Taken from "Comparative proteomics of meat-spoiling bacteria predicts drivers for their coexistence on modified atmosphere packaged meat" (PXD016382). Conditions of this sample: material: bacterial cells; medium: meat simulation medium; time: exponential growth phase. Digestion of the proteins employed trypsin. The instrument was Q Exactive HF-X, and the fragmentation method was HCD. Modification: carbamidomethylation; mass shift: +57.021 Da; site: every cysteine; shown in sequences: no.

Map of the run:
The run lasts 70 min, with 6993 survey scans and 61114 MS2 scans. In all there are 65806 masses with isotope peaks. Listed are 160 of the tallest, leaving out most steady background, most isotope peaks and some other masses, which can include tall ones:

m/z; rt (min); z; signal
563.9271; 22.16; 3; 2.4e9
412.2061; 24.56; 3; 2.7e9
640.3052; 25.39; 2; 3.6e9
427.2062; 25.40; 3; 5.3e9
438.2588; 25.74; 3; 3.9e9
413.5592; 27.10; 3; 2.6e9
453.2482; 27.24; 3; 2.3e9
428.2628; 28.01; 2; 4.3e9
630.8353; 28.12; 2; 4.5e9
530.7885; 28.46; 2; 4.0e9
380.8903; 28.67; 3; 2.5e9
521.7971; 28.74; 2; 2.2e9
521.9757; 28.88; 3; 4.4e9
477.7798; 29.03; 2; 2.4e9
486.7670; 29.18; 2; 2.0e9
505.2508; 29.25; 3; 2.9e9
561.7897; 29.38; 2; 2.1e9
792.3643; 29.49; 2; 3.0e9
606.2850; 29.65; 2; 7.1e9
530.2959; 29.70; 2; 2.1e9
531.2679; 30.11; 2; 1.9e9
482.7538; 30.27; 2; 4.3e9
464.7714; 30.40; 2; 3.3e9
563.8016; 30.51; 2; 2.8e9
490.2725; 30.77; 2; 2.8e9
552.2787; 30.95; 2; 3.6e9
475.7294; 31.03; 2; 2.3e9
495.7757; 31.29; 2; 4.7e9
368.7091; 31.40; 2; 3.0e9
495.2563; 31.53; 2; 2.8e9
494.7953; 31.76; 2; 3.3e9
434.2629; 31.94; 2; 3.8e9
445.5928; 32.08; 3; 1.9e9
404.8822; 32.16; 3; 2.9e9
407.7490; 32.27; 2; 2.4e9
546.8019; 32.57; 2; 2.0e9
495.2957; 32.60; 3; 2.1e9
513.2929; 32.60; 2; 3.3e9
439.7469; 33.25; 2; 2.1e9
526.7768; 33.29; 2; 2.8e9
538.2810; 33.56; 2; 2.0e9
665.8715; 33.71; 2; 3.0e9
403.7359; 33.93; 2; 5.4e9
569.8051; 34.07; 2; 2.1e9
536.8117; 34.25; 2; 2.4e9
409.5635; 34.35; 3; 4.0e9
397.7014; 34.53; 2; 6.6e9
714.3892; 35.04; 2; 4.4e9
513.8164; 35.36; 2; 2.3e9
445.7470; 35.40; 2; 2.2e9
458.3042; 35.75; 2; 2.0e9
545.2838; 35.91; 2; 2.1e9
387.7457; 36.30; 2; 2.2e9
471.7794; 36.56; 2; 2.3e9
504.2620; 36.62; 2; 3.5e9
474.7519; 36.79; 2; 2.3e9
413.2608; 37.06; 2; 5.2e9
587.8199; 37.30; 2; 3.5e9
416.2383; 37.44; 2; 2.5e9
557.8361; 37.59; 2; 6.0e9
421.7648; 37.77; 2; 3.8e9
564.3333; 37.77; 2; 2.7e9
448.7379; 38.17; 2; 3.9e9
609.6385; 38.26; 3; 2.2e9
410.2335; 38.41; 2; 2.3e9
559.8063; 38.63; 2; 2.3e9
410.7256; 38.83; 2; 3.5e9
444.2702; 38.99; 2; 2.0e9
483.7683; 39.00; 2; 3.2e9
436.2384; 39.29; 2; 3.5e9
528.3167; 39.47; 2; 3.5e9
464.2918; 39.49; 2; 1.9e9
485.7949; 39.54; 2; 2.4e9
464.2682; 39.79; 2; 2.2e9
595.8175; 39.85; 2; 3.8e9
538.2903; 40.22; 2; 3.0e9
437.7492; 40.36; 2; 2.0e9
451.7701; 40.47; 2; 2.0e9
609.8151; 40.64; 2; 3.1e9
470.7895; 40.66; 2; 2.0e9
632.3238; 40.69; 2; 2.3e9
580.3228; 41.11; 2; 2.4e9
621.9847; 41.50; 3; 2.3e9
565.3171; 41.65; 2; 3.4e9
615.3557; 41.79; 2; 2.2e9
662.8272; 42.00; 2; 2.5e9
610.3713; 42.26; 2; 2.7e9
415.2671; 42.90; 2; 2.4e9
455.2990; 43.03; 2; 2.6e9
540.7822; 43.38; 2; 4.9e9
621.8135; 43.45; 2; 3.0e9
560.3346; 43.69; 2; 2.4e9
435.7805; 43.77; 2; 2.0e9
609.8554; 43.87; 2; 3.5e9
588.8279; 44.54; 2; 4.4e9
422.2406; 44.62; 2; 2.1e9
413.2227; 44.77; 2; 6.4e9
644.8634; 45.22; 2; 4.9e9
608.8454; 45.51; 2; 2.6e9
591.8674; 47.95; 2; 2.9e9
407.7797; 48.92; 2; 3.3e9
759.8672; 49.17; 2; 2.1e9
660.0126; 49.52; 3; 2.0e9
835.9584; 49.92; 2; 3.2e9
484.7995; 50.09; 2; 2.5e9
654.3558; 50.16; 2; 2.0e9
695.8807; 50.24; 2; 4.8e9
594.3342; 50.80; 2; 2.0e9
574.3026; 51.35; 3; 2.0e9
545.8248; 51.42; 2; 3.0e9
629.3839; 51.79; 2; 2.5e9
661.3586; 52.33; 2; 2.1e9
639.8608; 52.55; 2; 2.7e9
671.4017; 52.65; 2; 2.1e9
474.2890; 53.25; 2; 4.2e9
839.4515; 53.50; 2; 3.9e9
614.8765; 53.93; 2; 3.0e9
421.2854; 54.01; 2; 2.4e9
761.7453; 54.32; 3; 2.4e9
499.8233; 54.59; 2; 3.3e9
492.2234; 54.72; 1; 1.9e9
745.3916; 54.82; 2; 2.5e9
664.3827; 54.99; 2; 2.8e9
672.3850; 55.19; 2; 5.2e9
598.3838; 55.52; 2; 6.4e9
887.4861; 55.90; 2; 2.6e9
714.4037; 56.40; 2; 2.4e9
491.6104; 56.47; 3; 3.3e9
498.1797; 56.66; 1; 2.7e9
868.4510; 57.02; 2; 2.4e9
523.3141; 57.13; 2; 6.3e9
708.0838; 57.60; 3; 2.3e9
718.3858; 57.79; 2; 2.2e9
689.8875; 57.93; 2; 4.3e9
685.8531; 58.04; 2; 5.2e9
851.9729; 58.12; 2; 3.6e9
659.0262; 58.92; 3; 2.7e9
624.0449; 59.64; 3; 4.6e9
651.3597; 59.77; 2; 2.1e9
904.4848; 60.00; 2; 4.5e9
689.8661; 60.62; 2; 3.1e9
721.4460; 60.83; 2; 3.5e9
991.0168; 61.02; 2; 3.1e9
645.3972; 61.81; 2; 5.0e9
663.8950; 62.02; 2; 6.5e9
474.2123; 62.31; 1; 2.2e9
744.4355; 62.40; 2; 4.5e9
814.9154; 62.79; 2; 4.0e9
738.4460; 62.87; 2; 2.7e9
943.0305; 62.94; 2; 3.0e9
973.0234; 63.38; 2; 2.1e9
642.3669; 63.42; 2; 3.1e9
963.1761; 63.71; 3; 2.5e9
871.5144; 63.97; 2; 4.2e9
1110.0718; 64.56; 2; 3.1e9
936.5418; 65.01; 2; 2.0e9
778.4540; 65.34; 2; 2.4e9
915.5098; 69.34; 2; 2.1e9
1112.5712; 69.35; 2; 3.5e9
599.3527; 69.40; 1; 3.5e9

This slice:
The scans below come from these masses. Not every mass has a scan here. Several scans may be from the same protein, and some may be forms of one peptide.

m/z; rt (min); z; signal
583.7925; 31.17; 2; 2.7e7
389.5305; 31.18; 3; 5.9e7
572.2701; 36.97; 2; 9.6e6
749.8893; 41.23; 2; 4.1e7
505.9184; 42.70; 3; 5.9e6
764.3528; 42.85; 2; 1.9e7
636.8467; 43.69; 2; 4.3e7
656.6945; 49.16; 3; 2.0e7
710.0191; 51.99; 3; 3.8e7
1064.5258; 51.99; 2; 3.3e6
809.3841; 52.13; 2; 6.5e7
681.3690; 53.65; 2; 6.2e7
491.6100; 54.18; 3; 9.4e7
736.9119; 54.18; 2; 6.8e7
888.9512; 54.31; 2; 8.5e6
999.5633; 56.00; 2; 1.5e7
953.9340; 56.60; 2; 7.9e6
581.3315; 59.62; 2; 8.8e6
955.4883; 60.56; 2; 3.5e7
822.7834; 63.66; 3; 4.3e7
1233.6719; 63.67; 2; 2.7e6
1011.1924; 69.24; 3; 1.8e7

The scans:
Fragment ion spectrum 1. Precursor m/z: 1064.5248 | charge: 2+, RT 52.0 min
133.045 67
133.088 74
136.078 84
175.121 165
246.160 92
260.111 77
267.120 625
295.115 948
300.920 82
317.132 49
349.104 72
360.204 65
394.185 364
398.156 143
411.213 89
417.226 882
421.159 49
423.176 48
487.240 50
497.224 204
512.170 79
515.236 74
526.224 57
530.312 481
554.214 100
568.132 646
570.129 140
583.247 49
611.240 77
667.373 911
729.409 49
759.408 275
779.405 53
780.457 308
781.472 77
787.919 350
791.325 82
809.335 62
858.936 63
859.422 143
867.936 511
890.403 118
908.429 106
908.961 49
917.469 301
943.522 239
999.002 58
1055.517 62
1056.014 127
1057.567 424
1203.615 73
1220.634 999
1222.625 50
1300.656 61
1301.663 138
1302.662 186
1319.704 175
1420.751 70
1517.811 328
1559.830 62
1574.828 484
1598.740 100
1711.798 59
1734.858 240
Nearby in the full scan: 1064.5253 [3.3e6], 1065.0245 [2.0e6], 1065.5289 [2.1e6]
First choice: MYVCGPTVYNYIHIGNAR
P(correct): 0.99
From: Cysteine--tRNA ligase (cysS, A0A2R7ZQV7)
Labelled peaks: {"175.121": "y1", "246.160": "y2", "360.204": "y3", "417.226": "y4", "530.312": "y5", "667.373": "y6", "780.457": "y7", "943.522": "y8", "1057.567": "y9", "1220.634": "y10", "1319.704": "y11", "1420.751": "y12", "1517.811": "y13", "759.408": "y13²⁺", "1574.828": "y14", "787.919": "y14²⁺", "1734.858": "y15", "867.936": "y15²⁺", "917.469": "y16²⁺", "999.002": "y17²⁺", "295.115": "b2", "394.185": "b3", "554.214": "b4", "611.240": "b5", "1598.740": "b13", "1203.615": "y10-NH3", "779.405": "y14-NH3²⁺", "858.936": "y15-H2O²⁺", "859.422": "y15-NH3²⁺", "908.961": "y16-NH3²⁺", "791.325": "b7-H2O", "890.403": "b8-H2O", "267.120": "a2", "526.224": "a4", "583.247": "a5", "1055.517": "precursor-H2O²⁺", "1056.014": "precursor-NH3²⁺", "260.111": "VC internal", "317.132": "VCG internal", "423.176": "YVC internal", "133.045": "Imm-C(cam)", "136.078": "Imm-Y"}

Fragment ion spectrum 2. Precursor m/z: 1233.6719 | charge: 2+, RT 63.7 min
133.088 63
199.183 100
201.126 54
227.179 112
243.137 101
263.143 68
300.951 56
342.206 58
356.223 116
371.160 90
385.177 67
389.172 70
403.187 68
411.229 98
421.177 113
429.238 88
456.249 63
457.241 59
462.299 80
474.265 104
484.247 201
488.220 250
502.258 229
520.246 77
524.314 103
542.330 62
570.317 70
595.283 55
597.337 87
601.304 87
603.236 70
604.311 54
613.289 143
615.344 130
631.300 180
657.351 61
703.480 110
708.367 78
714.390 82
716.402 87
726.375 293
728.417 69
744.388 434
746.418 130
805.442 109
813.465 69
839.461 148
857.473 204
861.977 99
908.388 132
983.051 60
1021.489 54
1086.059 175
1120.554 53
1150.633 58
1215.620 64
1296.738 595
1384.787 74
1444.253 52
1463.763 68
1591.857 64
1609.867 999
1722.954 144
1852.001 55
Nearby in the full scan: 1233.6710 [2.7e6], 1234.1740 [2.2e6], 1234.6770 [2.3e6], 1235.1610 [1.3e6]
First choice: LSDSVLELPTDPSFFDKLTTIK
P(correct): 0.90
From: Cysteine--tRNA ligase (cysS, A0A2R7ZQV7)
Labelled peaks: {"462.299": "y4", "703.480": "y6", "1296.738": "y11", "1609.867": "y14", "805.442": "y14²⁺", "1722.954": "y15", "861.977": "y15²⁺", "1852.001": "y16", "983.051": "y17²⁺", "201.126": "b2", "403.187": "b4", "502.258": "b5", "615.344": "b6", "744.388": "b7", "857.473": "b8", "1591.857": "y14-H2O", "385.177": "b4-H2O", "484.247": "b5-H2O", "597.337": "b6-H2O", "726.375": "b7-H2O", "839.461": "b8-H2O", "474.265": "a5", "243.137": "LE internal", "342.206": "VLE internal", "356.223": "LEL internal", "389.172": "SDSV internal", "429.238": "SVLE internal"}

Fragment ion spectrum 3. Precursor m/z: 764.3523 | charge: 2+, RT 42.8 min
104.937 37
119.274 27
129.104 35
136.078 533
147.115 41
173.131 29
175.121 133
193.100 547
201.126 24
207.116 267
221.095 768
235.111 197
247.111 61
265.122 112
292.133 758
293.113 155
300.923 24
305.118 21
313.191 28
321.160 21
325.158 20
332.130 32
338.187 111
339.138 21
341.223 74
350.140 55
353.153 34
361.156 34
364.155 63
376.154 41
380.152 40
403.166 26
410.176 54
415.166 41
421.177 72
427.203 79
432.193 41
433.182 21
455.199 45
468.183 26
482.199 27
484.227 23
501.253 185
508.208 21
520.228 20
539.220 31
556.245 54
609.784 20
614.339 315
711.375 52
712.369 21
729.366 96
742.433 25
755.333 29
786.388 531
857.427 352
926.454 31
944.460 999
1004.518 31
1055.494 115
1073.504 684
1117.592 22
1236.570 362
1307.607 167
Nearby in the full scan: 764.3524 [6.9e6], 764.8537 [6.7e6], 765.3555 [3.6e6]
First choice: GYAYESAGDIYYR
P(correct): 0.99
From: Cysteine--tRNA ligase (cysS, A0A2R7ZQV7)
Labelled peaks: {"175.121": "y1", "338.187": "y2", "501.253": "y3", "614.339": "y4", "729.366": "y5", "786.388": "y6", "857.427": "y7", "944.460": "y8", "1073.504": "y9", "1236.570": "y10", "1307.607": "y11", "221.095": "b2", "292.133": "b3", "455.199": "b4", "321.160": "y2-NH3", "484.227": "y3-NH3", "926.454": "y8-H2O", "1055.494": "y9-H2O", "609.784": "y10-H2O²⁺", "193.100": "a2", "427.203": "a4", "207.116": "YA-CO internal", "235.111": "YA internal", "364.155": "AYE internal", "380.152": "YES internal", "136.078": "Imm-Y"}

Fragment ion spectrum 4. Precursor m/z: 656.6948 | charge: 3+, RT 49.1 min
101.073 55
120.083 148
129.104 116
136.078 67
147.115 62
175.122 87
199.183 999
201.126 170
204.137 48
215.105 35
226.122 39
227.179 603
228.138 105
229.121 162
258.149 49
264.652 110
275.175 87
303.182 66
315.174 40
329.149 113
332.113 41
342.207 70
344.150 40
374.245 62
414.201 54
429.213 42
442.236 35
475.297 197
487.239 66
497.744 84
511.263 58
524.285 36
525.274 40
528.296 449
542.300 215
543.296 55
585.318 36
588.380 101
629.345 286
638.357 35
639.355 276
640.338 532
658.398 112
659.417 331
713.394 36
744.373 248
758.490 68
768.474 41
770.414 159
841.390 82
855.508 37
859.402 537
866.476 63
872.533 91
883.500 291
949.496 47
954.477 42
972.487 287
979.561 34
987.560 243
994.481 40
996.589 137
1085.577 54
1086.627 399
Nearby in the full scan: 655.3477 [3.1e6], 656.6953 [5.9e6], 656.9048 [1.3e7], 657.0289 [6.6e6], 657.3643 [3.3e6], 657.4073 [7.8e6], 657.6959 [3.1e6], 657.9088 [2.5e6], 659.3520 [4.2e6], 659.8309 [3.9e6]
First choice: DLLKNEGIIIDDTPQGAR
P(correct): 0.99
From: Cysteine--tRNA ligase (cysS, A0A2R7ZQV7)
Labelled peaks: {"175.122": "y1", "303.182": "y3", "528.296": "y5", "264.652": "y5²⁺", "629.345": "y6", "315.174": "y6²⁺", "744.373": "y7", "859.402": "y8", "972.487": "y9", "1085.577": "y10", "229.121": "b2", "342.207": "b3", "713.394": "b6", "770.414": "b7", "883.500": "b8", "996.589": "b9", "841.390": "y8-H2O", "954.477": "y9-H2O", "866.476": "b8-NH3", "979.561": "b9-NH3", "201.126": "a2", "855.508": "a8", "332.113": "DDT internal", "344.150": "IDD internal", "414.201": "NEGI internal", "429.213": "KNEG internal", "101.073": "Imm-Q"}
Likely co-fragmented peptide: LIVDNVAITVQK/2 at m/z 656.91, with y1 147.115, b2 227.179, y2 275.175, y3 374.245, y4 475.297, y5 588.380, y6 659.417, y7 758.490, y8 872.533, y9 987.560, y10 1086.627

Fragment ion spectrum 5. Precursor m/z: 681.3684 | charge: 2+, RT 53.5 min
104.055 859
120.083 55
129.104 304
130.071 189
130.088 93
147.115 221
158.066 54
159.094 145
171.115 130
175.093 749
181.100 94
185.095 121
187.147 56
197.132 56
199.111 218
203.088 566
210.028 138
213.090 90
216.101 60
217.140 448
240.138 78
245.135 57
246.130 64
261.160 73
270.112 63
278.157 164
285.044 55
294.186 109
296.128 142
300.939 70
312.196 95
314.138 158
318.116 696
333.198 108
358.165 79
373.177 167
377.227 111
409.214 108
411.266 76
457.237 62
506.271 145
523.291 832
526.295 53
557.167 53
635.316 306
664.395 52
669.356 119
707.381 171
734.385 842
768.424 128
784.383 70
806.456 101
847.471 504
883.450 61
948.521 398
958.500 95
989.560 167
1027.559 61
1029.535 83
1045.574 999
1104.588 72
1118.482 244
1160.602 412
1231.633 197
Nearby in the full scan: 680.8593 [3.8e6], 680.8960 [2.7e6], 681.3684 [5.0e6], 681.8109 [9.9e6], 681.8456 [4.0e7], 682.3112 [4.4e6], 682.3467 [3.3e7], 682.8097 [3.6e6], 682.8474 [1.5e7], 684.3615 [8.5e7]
First choice: KEDPIDFALWK
P(correct): 0.90
From: Cysteine--tRNA ligase (cysS, A0A2R7ZQV7)
Labelled peaks: {"147.115": "y1", "333.198": "y2", "664.395": "y5", "989.560": "y8", "1104.588": "y9", "373.177": "b3", "1029.535": "b9", "129.104": "y1-H2O", "130.088": "y1-NH3", "240.138": "b2-H2O", "506.271": "b9-H2O²⁺", "120.083": "Imm-F", "159.094": "Imm-W"}
Likely co-fragmented peptide: MADPTIVEEVMK/2 at m/z 681.84, with b2 203.088, y2 278.157, b3 318.116, y3 377.227, y5 635.316, y6 734.385, y7 847.471, y8 948.521, y9 1045.574, y10 1160.602, y11 1231.633

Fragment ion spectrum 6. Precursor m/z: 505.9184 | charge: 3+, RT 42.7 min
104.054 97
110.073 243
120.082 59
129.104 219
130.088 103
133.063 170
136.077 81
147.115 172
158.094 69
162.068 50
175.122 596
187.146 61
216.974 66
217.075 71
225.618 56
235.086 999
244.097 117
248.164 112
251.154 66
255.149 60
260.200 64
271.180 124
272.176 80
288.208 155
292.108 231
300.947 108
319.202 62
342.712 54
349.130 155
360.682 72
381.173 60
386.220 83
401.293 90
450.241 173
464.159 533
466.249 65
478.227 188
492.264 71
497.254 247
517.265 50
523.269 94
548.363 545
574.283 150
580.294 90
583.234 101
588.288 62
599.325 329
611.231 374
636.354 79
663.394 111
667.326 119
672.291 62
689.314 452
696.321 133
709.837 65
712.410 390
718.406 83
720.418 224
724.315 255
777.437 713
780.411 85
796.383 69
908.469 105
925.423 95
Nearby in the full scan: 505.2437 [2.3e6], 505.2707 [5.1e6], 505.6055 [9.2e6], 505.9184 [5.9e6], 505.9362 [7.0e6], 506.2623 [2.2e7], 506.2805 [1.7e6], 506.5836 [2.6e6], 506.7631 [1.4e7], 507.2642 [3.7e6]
First choice: PGWHIECSVMATK
P(correct): 0.90
From: Cysteine--tRNA ligase (cysS, A0A2R7ZQV7)
Labelled peaks: {"147.115": "y1", "248.164": "y2", "319.202": "y3", "450.241": "y4", "636.354": "y6", "796.383": "y7", "925.423": "y8", "588.288": "y10²⁺", "709.837": "y12²⁺", "478.227": "b4", "360.682": "b6²⁺", "129.104": "y1-H2O", "130.088": "y1-NH3", "104.054": "Imm-M", "110.073": "Imm-H"}

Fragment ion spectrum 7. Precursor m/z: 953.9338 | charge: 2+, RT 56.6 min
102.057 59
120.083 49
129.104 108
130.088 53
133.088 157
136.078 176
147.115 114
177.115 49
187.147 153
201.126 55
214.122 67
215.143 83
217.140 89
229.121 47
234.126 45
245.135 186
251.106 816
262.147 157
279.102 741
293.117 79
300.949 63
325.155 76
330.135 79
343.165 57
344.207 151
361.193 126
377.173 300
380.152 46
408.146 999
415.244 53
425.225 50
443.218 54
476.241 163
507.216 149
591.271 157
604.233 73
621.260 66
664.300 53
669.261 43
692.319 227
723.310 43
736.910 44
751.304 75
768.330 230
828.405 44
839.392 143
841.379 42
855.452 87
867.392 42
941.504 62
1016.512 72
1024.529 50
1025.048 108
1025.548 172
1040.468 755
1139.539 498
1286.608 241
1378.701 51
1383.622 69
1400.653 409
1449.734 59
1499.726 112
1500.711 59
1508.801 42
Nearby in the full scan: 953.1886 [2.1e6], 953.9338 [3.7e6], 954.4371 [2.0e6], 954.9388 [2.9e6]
First choice: DYEVNFVSNFTDVDDK
P(correct): 0.99
From: Cysteine--tRNA ligase (cysS, A0A2R7ZQV7)
Labelled peaks: {"147.115": "y1", "262.147": "y2", "377.173": "y3", "476.241": "y4", "591.271": "y5", "692.319": "y6", "839.392": "y7", "1040.468": "y9", "1139.539": "y10", "1286.608": "y11", "1400.653": "y12", "1499.726": "y13", "279.102": "b2", "408.146": "b3", "507.216": "b4", "621.260": "b5", "768.330": "b6", "129.104": "y1-H2O", "130.088": "y1-NH3", "1383.622": "y12-NH3", "604.233": "b5-NH3", "751.304": "b6-NH3", "251.106": "a2", "380.152": "a3", "201.126": "EV-CO internal", "214.122": "VN internal", "229.121": "EV internal", "293.117": "YE internal", "325.155": "EVN-H2O internal", "330.135": "DVD internal", "343.165": "EVN internal", "361.193": "VNF internal", "102.057": "Imm-E", "120.083": "Imm-F", "136.078": "Imm-Y"}

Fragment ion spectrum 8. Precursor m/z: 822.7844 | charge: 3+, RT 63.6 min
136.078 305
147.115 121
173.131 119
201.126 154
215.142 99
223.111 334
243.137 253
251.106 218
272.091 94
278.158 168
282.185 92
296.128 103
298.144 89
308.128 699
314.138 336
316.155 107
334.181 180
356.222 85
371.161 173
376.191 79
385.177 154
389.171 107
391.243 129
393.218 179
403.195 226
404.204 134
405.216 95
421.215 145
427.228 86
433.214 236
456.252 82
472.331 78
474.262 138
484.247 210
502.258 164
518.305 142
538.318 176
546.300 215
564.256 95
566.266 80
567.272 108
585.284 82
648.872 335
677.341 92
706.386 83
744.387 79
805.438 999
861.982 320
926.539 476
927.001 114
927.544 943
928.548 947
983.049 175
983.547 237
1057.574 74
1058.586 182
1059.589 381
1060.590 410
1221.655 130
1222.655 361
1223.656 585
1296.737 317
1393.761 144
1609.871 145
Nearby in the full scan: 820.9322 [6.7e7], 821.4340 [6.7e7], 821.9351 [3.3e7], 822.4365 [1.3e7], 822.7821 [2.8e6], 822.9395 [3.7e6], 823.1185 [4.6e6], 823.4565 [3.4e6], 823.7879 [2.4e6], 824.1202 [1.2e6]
Same neutral mass as scan 2, in a different charge state and at about the same time. Shared peaks include scan 2's b2, b5, b7, y11, y14, y14²⁺, y15²⁺ and y17²⁺.
First choice: LSDSVLELPTDPSFFDKLTTIK
P(correct): 0.90
From: Cysteine--tRNA ligase (cysS, A0A2R7ZQV7)
Labelled peaks: {"147.115": "y1", "1296.737": "y11", "648.872": "y11²⁺", "706.386": "y12²⁺", "1609.871": "y14", "805.438": "y14²⁺", "861.982": "y15²⁺", "983.049": "y17²⁺", "201.126": "b2", "316.155": "b3", "502.258": "b5", "744.387": "b7", "1393.761": "y12-H2O", "298.144": "b3-H2O", "385.177": "b4-H2O", "484.247": "b5-H2O", "173.131": "a2", "474.262": "a5", "296.128": "PTD-H2O internal", "314.138": "PTD internal", "356.222": "LEL internal", "389.171": "SDSV internal", "427.228": "LPTD internal", "983.547": "y17²⁺ 13C"}

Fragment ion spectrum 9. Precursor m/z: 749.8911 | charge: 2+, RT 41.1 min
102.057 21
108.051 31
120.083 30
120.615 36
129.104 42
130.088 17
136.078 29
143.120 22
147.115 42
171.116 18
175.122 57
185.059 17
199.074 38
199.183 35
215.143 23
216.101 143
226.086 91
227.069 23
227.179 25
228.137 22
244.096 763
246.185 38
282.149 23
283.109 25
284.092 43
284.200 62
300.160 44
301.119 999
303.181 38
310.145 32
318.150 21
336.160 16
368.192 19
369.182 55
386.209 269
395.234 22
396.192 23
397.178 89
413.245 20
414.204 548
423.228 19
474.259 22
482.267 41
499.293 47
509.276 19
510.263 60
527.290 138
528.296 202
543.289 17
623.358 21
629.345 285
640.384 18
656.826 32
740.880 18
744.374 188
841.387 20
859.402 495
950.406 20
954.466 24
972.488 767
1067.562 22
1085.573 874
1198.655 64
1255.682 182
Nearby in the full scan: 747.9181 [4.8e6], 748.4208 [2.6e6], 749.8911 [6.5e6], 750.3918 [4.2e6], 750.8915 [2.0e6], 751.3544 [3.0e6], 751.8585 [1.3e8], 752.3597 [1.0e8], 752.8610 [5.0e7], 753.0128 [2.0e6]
Against scan 4, this peptide measures about 469.29 Da lighter. The peaks in common include scan 4's y1, y3, y5, y6, y7, y8, y9 and y10. Shifted by that mass: that scan's b6 to 244.096 (b2 here), b7 to 301.119 (b3 here), b8 to 414.204 (b4 here), b9 to 527.290 (b5 here).
First choice: NEGIIIDDTPQGAR
P(correct): 0.99
From: Cysteine--tRNA ligase (cysS, A0A2R7ZQV7)
Labelled peaks: {"175.122": "y1", "303.181": "y3", "528.296": "y5", "629.345": "y6", "744.374": "y7", "859.402": "y8", "972.488": "y9", "1085.573": "y10", "543.289": "y10²⁺", "1198.655": "y11", "1255.682": "y12", "244.096": "b2", "301.119": "b3", "414.204": "b4", "527.290": "b5", "841.387": "y8-H2O", "1067.562": "y10-H2O", "226.086": "b2-H2O", "227.069": "b2-NH3", "283.109": "b3-H2O", "284.092": "b3-NH3", "396.192": "b4-H2O", "397.178": "b4-NH3", "509.276": "b5-H2O", "510.263": "b5-NH3", "216.101": "a2", "386.209": "a4", "499.293": "a5", "740.880": "precursor-H2O²⁺", "143.120": "GI-CO internal", "171.116": "GI internal", "199.183": "II-CO internal", "227.179": "II internal", "282.149": "EGI-H2O internal", "284.200": "GII internal", "300.160": "EGI internal", "413.245": "EGII internal", "102.057": "Imm-E"}

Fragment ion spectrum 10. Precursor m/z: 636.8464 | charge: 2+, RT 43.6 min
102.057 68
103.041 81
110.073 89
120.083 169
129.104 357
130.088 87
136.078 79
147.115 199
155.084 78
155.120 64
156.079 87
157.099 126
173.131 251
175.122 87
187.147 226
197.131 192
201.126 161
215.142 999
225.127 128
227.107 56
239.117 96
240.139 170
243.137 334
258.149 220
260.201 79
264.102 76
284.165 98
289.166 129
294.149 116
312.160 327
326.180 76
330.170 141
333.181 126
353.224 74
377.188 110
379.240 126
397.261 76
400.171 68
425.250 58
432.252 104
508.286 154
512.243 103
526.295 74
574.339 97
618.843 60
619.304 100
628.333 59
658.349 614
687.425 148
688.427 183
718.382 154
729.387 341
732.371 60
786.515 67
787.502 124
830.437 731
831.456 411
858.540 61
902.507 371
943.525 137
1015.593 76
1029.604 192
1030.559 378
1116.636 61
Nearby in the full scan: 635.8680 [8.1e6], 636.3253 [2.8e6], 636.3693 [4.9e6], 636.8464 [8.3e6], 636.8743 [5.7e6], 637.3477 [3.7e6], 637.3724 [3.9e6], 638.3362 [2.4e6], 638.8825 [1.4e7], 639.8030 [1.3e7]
First choice: ELSITAPEVADK
P(correct): 0.99
From: Cysteine--tRNA ligase (cysS, A0A2R7ZQV7)
Labelled peaks: {"147.115": "y1", "333.181": "y3", "432.252": "y4", "658.349": "y6", "729.387": "y7", "830.437": "y8", "943.525": "y9", "1030.559": "y10", "243.137": "b2", "330.170": "b3", "129.104": "y1-H2O", "130.088": "y1-NH3", "225.127": "b2-H2O", "312.160": "b3-H2O", "526.295": "b5-H2O", "102.057": "a1", "215.142": "a2", "628.333": "precursor-NH3²⁺", "173.131": "LS-CO internal", "201.126": "LS internal", "227.107": "PE internal", "512.243": "PEVAD internal"}

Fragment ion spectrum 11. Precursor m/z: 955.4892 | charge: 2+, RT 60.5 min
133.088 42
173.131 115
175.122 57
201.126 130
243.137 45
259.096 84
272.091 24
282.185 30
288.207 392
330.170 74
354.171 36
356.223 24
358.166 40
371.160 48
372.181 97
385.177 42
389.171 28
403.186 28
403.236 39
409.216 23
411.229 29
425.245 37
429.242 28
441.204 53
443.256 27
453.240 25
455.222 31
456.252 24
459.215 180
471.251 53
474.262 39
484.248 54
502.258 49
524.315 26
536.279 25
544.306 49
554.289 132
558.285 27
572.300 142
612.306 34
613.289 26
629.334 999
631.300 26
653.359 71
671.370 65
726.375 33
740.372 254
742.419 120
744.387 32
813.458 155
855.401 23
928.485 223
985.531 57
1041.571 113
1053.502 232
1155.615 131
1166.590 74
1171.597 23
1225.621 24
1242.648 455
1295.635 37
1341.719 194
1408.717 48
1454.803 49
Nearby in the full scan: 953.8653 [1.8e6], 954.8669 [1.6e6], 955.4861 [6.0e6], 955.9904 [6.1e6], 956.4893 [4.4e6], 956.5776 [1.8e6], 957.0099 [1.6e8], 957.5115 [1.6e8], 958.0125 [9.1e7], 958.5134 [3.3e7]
Relative to scan 2, this peptide measures about 556.37 Da lighter. Recurring here: that scan's b2, b4, b5 and b7. Moved by the same mass: scan 2's y11 to 740.372 (y6 here), y14 to 1053.502 (y9 here), y15 to 1166.590 (y10 here), y16 to 1295.635 (y11 here).
First choice: LSDSVLELPTDPSFFDK
P(correct): 0.99
From: Cysteine--tRNA ligase (cysS, A0A2R7ZQV7)
Labelled peaks: {"409.216": "y3", "740.372": "y6", "855.401": "y7", "1053.502": "y9", "1166.590": "y10", "1295.635": "y11", "1408.717": "y12", "201.126": "b2", "403.186": "b4", "502.258": "b5", "744.387": "b7", "385.177": "b4-H2O", "484.248": "b5-H2O", "726.375": "b7-H2O", "173.131": "a2", "474.262": "a5"}

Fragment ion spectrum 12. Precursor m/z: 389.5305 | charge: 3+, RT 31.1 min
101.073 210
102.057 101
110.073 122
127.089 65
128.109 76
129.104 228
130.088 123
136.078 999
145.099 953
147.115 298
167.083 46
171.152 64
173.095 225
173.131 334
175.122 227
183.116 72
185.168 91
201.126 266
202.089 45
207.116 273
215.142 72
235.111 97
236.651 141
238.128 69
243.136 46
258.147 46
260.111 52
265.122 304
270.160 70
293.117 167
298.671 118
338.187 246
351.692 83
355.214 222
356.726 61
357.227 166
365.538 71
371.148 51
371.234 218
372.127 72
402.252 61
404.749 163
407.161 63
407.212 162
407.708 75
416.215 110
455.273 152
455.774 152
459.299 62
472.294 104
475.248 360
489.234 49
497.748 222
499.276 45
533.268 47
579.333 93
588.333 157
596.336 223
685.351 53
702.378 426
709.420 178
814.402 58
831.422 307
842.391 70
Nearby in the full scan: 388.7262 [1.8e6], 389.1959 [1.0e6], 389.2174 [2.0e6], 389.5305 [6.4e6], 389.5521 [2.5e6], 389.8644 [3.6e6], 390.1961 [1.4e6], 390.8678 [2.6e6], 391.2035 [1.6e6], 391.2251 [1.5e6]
First choice: TAYENLHYR
P(correct): 0.99
From: Cysteine--tRNA ligase (cysS, A0A2R7ZQV7)
Labelled peaks: {"175.122": "y1", "338.187": "y2", "475.248": "y3", "238.128": "y3²⁺", "588.333": "y4", "702.378": "y5", "351.692": "y5²⁺", "831.422": "y6", "416.215": "y6²⁺", "497.748": "y7²⁺", "533.268": "y8²⁺", "173.095": "b2", "685.351": "y5-NH3", "814.402": "y6-NH3", "407.212": "y6-H2O²⁺", "489.234": "y7-NH3²⁺", "145.099": "a2", "207.116": "AY-CO internal", "235.111": "AY internal", "265.122": "YE-CO internal", "293.117": "YE internal", "407.161": "YEN internal", "102.057": "Imm-E", "110.073": "Imm-H", "136.078": "Imm-Y"}

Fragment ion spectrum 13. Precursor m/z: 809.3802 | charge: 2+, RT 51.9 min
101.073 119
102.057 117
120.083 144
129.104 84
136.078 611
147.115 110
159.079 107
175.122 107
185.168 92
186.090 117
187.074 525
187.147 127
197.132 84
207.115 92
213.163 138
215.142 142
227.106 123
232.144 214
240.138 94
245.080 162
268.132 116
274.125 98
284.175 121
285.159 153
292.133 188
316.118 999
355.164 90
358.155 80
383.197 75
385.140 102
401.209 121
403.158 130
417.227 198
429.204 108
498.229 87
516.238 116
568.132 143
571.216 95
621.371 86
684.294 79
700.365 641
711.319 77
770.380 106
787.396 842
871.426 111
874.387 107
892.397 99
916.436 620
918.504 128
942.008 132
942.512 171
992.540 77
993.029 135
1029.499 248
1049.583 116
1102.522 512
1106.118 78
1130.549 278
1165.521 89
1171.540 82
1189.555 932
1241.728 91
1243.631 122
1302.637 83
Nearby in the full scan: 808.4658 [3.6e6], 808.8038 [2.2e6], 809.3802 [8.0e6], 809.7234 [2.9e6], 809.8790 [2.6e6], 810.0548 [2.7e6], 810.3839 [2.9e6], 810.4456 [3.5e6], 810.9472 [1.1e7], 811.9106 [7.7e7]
First choice: ADEISWESPWGQGR
P(correct): 0.99
From: Cysteine--tRNA ligase (cysS, A0A2R7ZQV7)
Labelled peaks: {"175.122": "y1", "232.144": "y2", "417.227": "y4", "700.365": "y6", "787.396": "y7", "916.436": "y8", "1102.522": "y9", "1189.555": "y10", "1302.637": "y11", "187.074": "b2", "316.118": "b3", "429.204": "b4", "516.238": "b5", "1171.540": "y10-H2O", "498.229": "b5-H2O", "159.079": "a2", "401.209": "a4", "186.090": "GQ internal", "245.080": "DE internal", "274.125": "SW internal", "101.073": "Imm-Q", "102.057": "Imm-E"}

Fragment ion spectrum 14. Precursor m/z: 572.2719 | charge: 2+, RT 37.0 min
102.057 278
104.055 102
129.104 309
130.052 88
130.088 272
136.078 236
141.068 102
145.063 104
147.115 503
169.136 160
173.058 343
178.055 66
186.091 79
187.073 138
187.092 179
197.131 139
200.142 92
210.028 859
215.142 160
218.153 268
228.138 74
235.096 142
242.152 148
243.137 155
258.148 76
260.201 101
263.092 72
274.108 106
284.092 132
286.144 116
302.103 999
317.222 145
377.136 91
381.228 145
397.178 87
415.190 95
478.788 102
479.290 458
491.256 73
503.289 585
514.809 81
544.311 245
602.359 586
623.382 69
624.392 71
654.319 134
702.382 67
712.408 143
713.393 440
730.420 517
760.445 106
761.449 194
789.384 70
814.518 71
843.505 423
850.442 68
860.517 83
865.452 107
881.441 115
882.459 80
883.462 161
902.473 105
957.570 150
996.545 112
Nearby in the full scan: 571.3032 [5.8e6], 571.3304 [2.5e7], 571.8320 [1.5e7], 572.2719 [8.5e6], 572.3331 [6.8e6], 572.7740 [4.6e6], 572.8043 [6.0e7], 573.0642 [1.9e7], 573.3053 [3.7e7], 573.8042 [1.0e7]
First choice: MMNIYSEQK
P(correct): 0.90
From: Cysteine--tRNA ligase (cysS, A0A2R7ZQV7)
Labelled peaks: {"147.115": "y1", "491.256": "y4", "654.319": "y5", "881.441": "y7", "263.092": "b2", "377.136": "b3", "129.104": "y1-H2O", "130.088": "y1-NH3", "258.148": "y2-NH3", "235.096": "a2", "102.057": "Imm-E", "104.055": "Imm-M", "136.078": "Imm-Y"}
Likely co-fragmented peptide: GGAPVHYSLIK/2 at m/z 571.33, with b3 186.091, y2 260.201, y5 623.382, y6 760.445, b9 882.459

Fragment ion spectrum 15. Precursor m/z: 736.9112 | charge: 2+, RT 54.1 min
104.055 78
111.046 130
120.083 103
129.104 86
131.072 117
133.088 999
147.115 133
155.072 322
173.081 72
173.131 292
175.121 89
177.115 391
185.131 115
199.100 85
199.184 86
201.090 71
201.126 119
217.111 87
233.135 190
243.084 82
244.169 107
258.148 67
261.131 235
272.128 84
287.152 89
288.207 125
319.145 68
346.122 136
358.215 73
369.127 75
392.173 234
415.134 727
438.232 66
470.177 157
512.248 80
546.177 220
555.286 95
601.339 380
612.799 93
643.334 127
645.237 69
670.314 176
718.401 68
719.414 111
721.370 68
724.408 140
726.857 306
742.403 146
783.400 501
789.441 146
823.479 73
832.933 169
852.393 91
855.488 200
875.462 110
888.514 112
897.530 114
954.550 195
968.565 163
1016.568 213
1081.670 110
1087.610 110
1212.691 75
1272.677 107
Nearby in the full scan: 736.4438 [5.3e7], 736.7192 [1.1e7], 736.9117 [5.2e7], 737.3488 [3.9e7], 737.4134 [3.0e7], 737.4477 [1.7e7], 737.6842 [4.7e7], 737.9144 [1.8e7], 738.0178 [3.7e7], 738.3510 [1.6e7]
First choice: SLGNFVLVHDMIK
P(correct): 0.90
From: Cysteine--tRNA ligase (cysS, A0A2R7ZQV7)
Labelled peaks: {"147.115": "y1", "643.334": "y5", "742.403": "y6", "855.488": "y7", "954.550": "y8", "201.126": "b2", "258.148": "b3", "129.104": "y1-H2O", "173.131": "a2", "104.055": "Imm-M", "120.083": "Imm-F"}
Likely co-fragmented peptide: IAEAAGAVAVMALER/2 at m/z 736.41, with y1 175.121, b2 185.131, y6 718.401, y7 789.441, y8 888.514, y10 1016.568, y11 1087.610

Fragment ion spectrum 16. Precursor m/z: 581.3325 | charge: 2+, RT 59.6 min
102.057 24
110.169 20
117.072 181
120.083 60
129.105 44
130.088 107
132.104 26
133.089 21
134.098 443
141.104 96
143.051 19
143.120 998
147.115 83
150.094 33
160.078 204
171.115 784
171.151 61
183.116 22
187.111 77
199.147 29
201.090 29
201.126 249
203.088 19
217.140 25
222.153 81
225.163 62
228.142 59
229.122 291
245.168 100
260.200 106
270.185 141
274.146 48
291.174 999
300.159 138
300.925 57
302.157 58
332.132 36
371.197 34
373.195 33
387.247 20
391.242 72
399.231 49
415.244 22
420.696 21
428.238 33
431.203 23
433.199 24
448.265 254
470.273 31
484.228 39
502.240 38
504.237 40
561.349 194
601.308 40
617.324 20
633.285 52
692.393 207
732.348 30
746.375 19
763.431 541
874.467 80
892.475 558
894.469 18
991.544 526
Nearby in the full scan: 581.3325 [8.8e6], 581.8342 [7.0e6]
First choice: AVVEAMLGMLK
P(correct): 0.99
From: Cysteine--tRNA ligase (cysS, A0A2R7ZQV7)
Labelled peaks: {"147.115": "y1", "260.200": "y2", "391.242": "y3", "448.265": "y4", "561.349": "y5", "692.393": "y6", "763.431": "y7", "892.475": "y8", "991.544": "y9", "171.115": "b2", "270.185": "b3", "399.231": "b4", "601.308": "b6", "129.105": "y1-H2O", "130.088": "y1-NH3", "874.467": "y8-H2O", "143.120": "a2", "171.151": "VV-CO internal", "199.147": "VV internal", "201.090": "EA internal", "201.126": "VE-CO internal", "203.088": "AM internal", "229.122": "VE internal", "300.159": "VEA internal", "302.157": "MLG internal", "332.132": "EAM internal", "373.195": "AMLG internal", "415.244": "LGML internal", "431.203": "VEAM internal", "433.199": "MLGM internal", "102.057": "Imm-E"}

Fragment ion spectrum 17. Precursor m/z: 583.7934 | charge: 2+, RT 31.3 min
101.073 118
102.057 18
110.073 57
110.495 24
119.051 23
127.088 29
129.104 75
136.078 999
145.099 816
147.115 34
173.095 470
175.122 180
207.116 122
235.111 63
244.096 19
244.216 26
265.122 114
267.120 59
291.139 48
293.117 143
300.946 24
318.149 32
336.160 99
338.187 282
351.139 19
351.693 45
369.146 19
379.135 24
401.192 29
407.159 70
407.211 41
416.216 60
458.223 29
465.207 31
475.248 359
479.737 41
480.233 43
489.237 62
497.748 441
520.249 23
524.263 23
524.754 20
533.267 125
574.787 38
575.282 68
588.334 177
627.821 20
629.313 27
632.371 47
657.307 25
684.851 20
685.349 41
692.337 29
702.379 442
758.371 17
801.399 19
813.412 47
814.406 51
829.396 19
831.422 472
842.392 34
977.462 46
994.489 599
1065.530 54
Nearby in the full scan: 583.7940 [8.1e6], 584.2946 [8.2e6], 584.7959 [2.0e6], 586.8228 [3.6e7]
Same neutral mass as scan 12, in a different charge state and at about the same time. Recurring here: scan 12's y3, y4, y5, y5²⁺, y6, y6²⁺, y7²⁺ and y8²⁺.
First choice: TAYENLHYR
P(correct): 0.99
From: Cysteine--tRNA ligase (cysS, A0A2R7ZQV7)
Labelled peaks: {"175.122": "y1", "338.187": "y2", "475.248": "y3", "588.334": "y4", "702.379": "y5", "351.693": "y5²⁺", "831.422": "y6", "416.216": "y6²⁺", "994.489": "y7", "497.748": "y7²⁺", "1065.530": "y8", "533.267": "y8²⁺", "173.095": "b2", "336.160": "b3", "465.207": "b4", "692.337": "b6", "829.396": "b7", "458.223": "y3-NH3", "685.349": "y5-NH3", "813.412": "y6-H2O", "407.211": "y6-H2O²⁺", "977.462": "y7-NH3", "489.237": "y7-NH3²⁺", "524.263": "y8-H2O²⁺", "524.754": "y8-NH3²⁺", "318.149": "b3-H2O", "145.099": "a2", "801.399": "a7", "574.787": "precursor-H2O²⁺", "575.282": "precursor-NH3²⁺", "207.116": "AY-CO internal", "235.111": "AY internal", "244.096": "EN internal", "265.122": "YE-CO internal", "293.117": "YE internal", "520.249": "YENL internal", "102.057": "Imm-E", "110.073": "Imm-H", "136.078": "Imm-Y"}

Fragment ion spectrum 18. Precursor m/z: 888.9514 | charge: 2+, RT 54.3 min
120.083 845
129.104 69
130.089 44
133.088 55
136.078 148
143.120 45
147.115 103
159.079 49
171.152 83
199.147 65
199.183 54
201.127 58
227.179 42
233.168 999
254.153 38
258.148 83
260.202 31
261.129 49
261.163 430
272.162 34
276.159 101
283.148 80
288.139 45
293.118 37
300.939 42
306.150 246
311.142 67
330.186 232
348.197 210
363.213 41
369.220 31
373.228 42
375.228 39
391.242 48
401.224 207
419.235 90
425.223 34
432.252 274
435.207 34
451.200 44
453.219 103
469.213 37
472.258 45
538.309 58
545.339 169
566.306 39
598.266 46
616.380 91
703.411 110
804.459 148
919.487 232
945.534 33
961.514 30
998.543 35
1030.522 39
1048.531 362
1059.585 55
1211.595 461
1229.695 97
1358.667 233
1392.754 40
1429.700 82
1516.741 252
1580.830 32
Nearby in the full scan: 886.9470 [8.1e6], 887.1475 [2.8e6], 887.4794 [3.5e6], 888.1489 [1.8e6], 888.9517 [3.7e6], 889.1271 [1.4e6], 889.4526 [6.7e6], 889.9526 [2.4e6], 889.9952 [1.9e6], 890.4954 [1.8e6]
First choice: FISAFYEDTSALGVEK
P(correct): 0.99
From: Cysteine--tRNA ligase (cysS, A0A2R7ZQV7)
Labelled peaks: {"147.115": "y1", "276.159": "y2", "375.228": "y3", "432.252": "y4", "545.339": "y5", "616.380": "y6", "703.411": "y7", "804.459": "y8", "919.487": "y9", "1048.531": "y10", "1211.595": "y11", "1358.667": "y12", "1429.700": "y13", "1516.741": "y14", "261.163": "b2", "348.197": "b3", "419.235": "b4", "566.306": "b5", "129.104": "y1-H2O", "130.089": "y1-NH3", "258.148": "y2-H2O", "1030.522": "y10-H2O", "330.186": "b3-H2O", "401.224": "b4-H2O", "233.168": "a2", "391.242": "a4", "538.309": "a5", "159.079": "SA internal", "201.127": "IS internal", "283.148": "FY-CO internal", "288.139": "SAF-H2O internal", "293.118": "YE internal", "306.150": "SAF internal", "311.142": "FY internal", "469.213": "SAFY internal", "120.083": "Imm-F", "136.078": "Imm-Y"}

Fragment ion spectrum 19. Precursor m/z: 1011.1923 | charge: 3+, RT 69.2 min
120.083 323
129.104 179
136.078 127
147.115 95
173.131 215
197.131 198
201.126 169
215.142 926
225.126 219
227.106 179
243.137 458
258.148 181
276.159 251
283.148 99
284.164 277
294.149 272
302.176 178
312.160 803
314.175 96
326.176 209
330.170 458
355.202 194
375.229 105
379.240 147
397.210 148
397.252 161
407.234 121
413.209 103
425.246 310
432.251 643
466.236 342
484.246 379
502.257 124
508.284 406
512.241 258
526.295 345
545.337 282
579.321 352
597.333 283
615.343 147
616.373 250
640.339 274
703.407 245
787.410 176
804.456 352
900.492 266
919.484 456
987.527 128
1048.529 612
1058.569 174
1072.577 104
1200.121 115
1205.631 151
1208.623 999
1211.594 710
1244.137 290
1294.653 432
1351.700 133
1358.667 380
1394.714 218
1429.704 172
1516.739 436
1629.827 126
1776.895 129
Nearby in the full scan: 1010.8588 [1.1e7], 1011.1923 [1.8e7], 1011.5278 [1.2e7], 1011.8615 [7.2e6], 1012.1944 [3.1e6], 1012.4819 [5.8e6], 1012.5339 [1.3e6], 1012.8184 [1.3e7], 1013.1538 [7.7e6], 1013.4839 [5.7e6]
First choice: ELSITAPEVADKFISAFYEDTSALGVEK with an M+1 precursor
P(correct): 0.99
From: Cysteine--tRNA ligase (cysS, A0A2R7ZQV7)
Labelled peaks: {"147.115": "y1", "276.159": "y2", "375.229": "y3", "432.251": "y4", "545.337": "y5", "616.373": "y6", "703.407": "y7", "804.456": "y8", "919.484": "y9", "1048.529": "y10", "1211.594": "y11", "1358.667": "y12", "1429.704": "y13", "1516.739": "y14", "1629.827": "y15", "1776.895": "y16", "1208.623": "y22²⁺", "1244.137": "y23²⁺", "1294.653": "y24²⁺", "1394.714": "y26²⁺", "243.137": "b2", "330.170": "b3", "615.343": "b6", "129.104": "y1-H2O", "258.148": "y2-H2O", "225.126": "b2-H2O", "312.160": "b3-H2O", "425.246": "b4-H2O", "526.295": "b5-H2O", "597.333": "b6-H2O", "215.142": "a2", "302.176": "a3", "173.131": "LS-CO internal", "201.126": "LS internal", "227.106": "PE internal", "326.176": "PEV internal", "397.210": "APEV internal", "512.241": "PEVAD internal", "640.339": "PEVADK internal", "120.083": "Imm-F", "136.078": "Imm-Y"}

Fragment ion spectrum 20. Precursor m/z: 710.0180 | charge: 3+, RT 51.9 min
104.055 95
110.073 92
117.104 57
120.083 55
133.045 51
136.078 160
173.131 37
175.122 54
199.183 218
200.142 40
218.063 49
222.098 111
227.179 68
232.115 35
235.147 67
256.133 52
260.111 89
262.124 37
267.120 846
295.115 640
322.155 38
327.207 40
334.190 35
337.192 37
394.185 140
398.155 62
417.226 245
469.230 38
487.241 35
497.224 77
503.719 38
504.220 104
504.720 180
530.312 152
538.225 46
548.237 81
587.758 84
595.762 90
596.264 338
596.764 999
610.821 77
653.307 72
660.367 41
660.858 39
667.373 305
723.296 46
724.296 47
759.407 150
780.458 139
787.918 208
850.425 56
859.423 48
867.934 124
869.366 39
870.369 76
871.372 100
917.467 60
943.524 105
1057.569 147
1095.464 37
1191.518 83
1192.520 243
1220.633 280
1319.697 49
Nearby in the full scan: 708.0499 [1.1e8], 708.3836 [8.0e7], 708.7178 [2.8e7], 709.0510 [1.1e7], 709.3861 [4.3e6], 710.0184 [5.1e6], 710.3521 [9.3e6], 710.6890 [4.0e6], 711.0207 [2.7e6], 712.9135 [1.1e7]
The same neutral mass as scan 1, in a different charge state and at about the same time. The peaks in common include scan 1's y8, y9, y10, y11, y13²⁺, y14²⁺, y15²⁺ and y16²⁺.
First choice: MYVCGPTVYNYIHIGNAR
P(correct): 0.99
From: Cysteine--tRNA ligase (cysS, A0A2R7ZQV7)
Labelled peaks: {"175.122": "y1", "417.226": "y4", "530.312": "y5", "667.373": "y6", "334.190": "y6²⁺", "780.458": "y7", "943.524": "y8", "1057.569": "y9", "1220.633": "y10", "610.821": "y10²⁺", "1319.697": "y11", "759.407": "y13²⁺", "787.918": "y14²⁺", "867.934": "y15²⁺", "917.467": "y16²⁺", "295.115": "b2", "394.185": "b3", "859.423": "y15-NH3²⁺", "267.120": "a2", "218.063": "CG internal", "232.115": "VC-CO internal", "256.133": "GPT internal", "260.111": "VC internal", "104.055": "Imm-M", "110.073": "Imm-H", "133.045": "Imm-C(cam)", "136.078": "Imm-Y"}

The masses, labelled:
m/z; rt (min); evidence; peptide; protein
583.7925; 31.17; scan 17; TAYENLHYR; cysS
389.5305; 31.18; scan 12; TAYENLHYR; cysS
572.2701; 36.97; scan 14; MMNIYSEQK; cysS
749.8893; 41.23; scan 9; NEGIIIDDTPQGAR; cysS
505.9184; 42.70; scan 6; PGWHIECSVMATK; cysS
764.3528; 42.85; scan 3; GYAYESAGDIYYR; cysS
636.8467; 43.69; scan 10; ELSITAPEVADK; cysS
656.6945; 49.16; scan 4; DLLKNEGIIIDDTPQGAR; cysS
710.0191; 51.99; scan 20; MYVCGPTVYNYIHIGNAR; cysS
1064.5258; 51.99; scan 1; MYVCGPTVYNYIHIGNAR; cysS
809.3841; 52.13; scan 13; ADEISWESPWGQGR; cysS
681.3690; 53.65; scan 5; KEDPIDFALWK; cysS
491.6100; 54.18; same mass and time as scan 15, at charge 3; SLGNFVLVHDMIK; cysS
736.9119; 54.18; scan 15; SLGNFVLVHDMIK; cysS
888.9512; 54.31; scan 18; FISAFYEDTSALGVEK; cysS
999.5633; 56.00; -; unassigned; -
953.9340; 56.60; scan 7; DYEVNFVSNFTDVDDK; cysS
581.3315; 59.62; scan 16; AVVEAMLGMLK; cysS
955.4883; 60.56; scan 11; LSDSVLELPTDPSFFDK; cysS
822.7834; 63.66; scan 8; LSDSVLELPTDPSFFDKLTTIK; cysS
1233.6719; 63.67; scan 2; LSDSVLELPTDPSFFDKLTTIK; cysS
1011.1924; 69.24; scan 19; ELSITAPEVADKFISAFYEDTSALGVEK with an M+1 precursor; cysS

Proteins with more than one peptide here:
- Scans 1, 2, 3, 4, 5, 6, 7, 8, 9, 10, 11, 12, 13, 14, 15, 16, 17, 18, 19 and 20: 17 peptides of Cysteine--tRNA ligase (cysS, A0A2R7ZQV7). These scans cover residues 25-42, 58-73, 80-107, 132-144, 178-188, 192-218, 275-287, 326-356, 382-390, 395-405 and 450-467 of its 471 residues.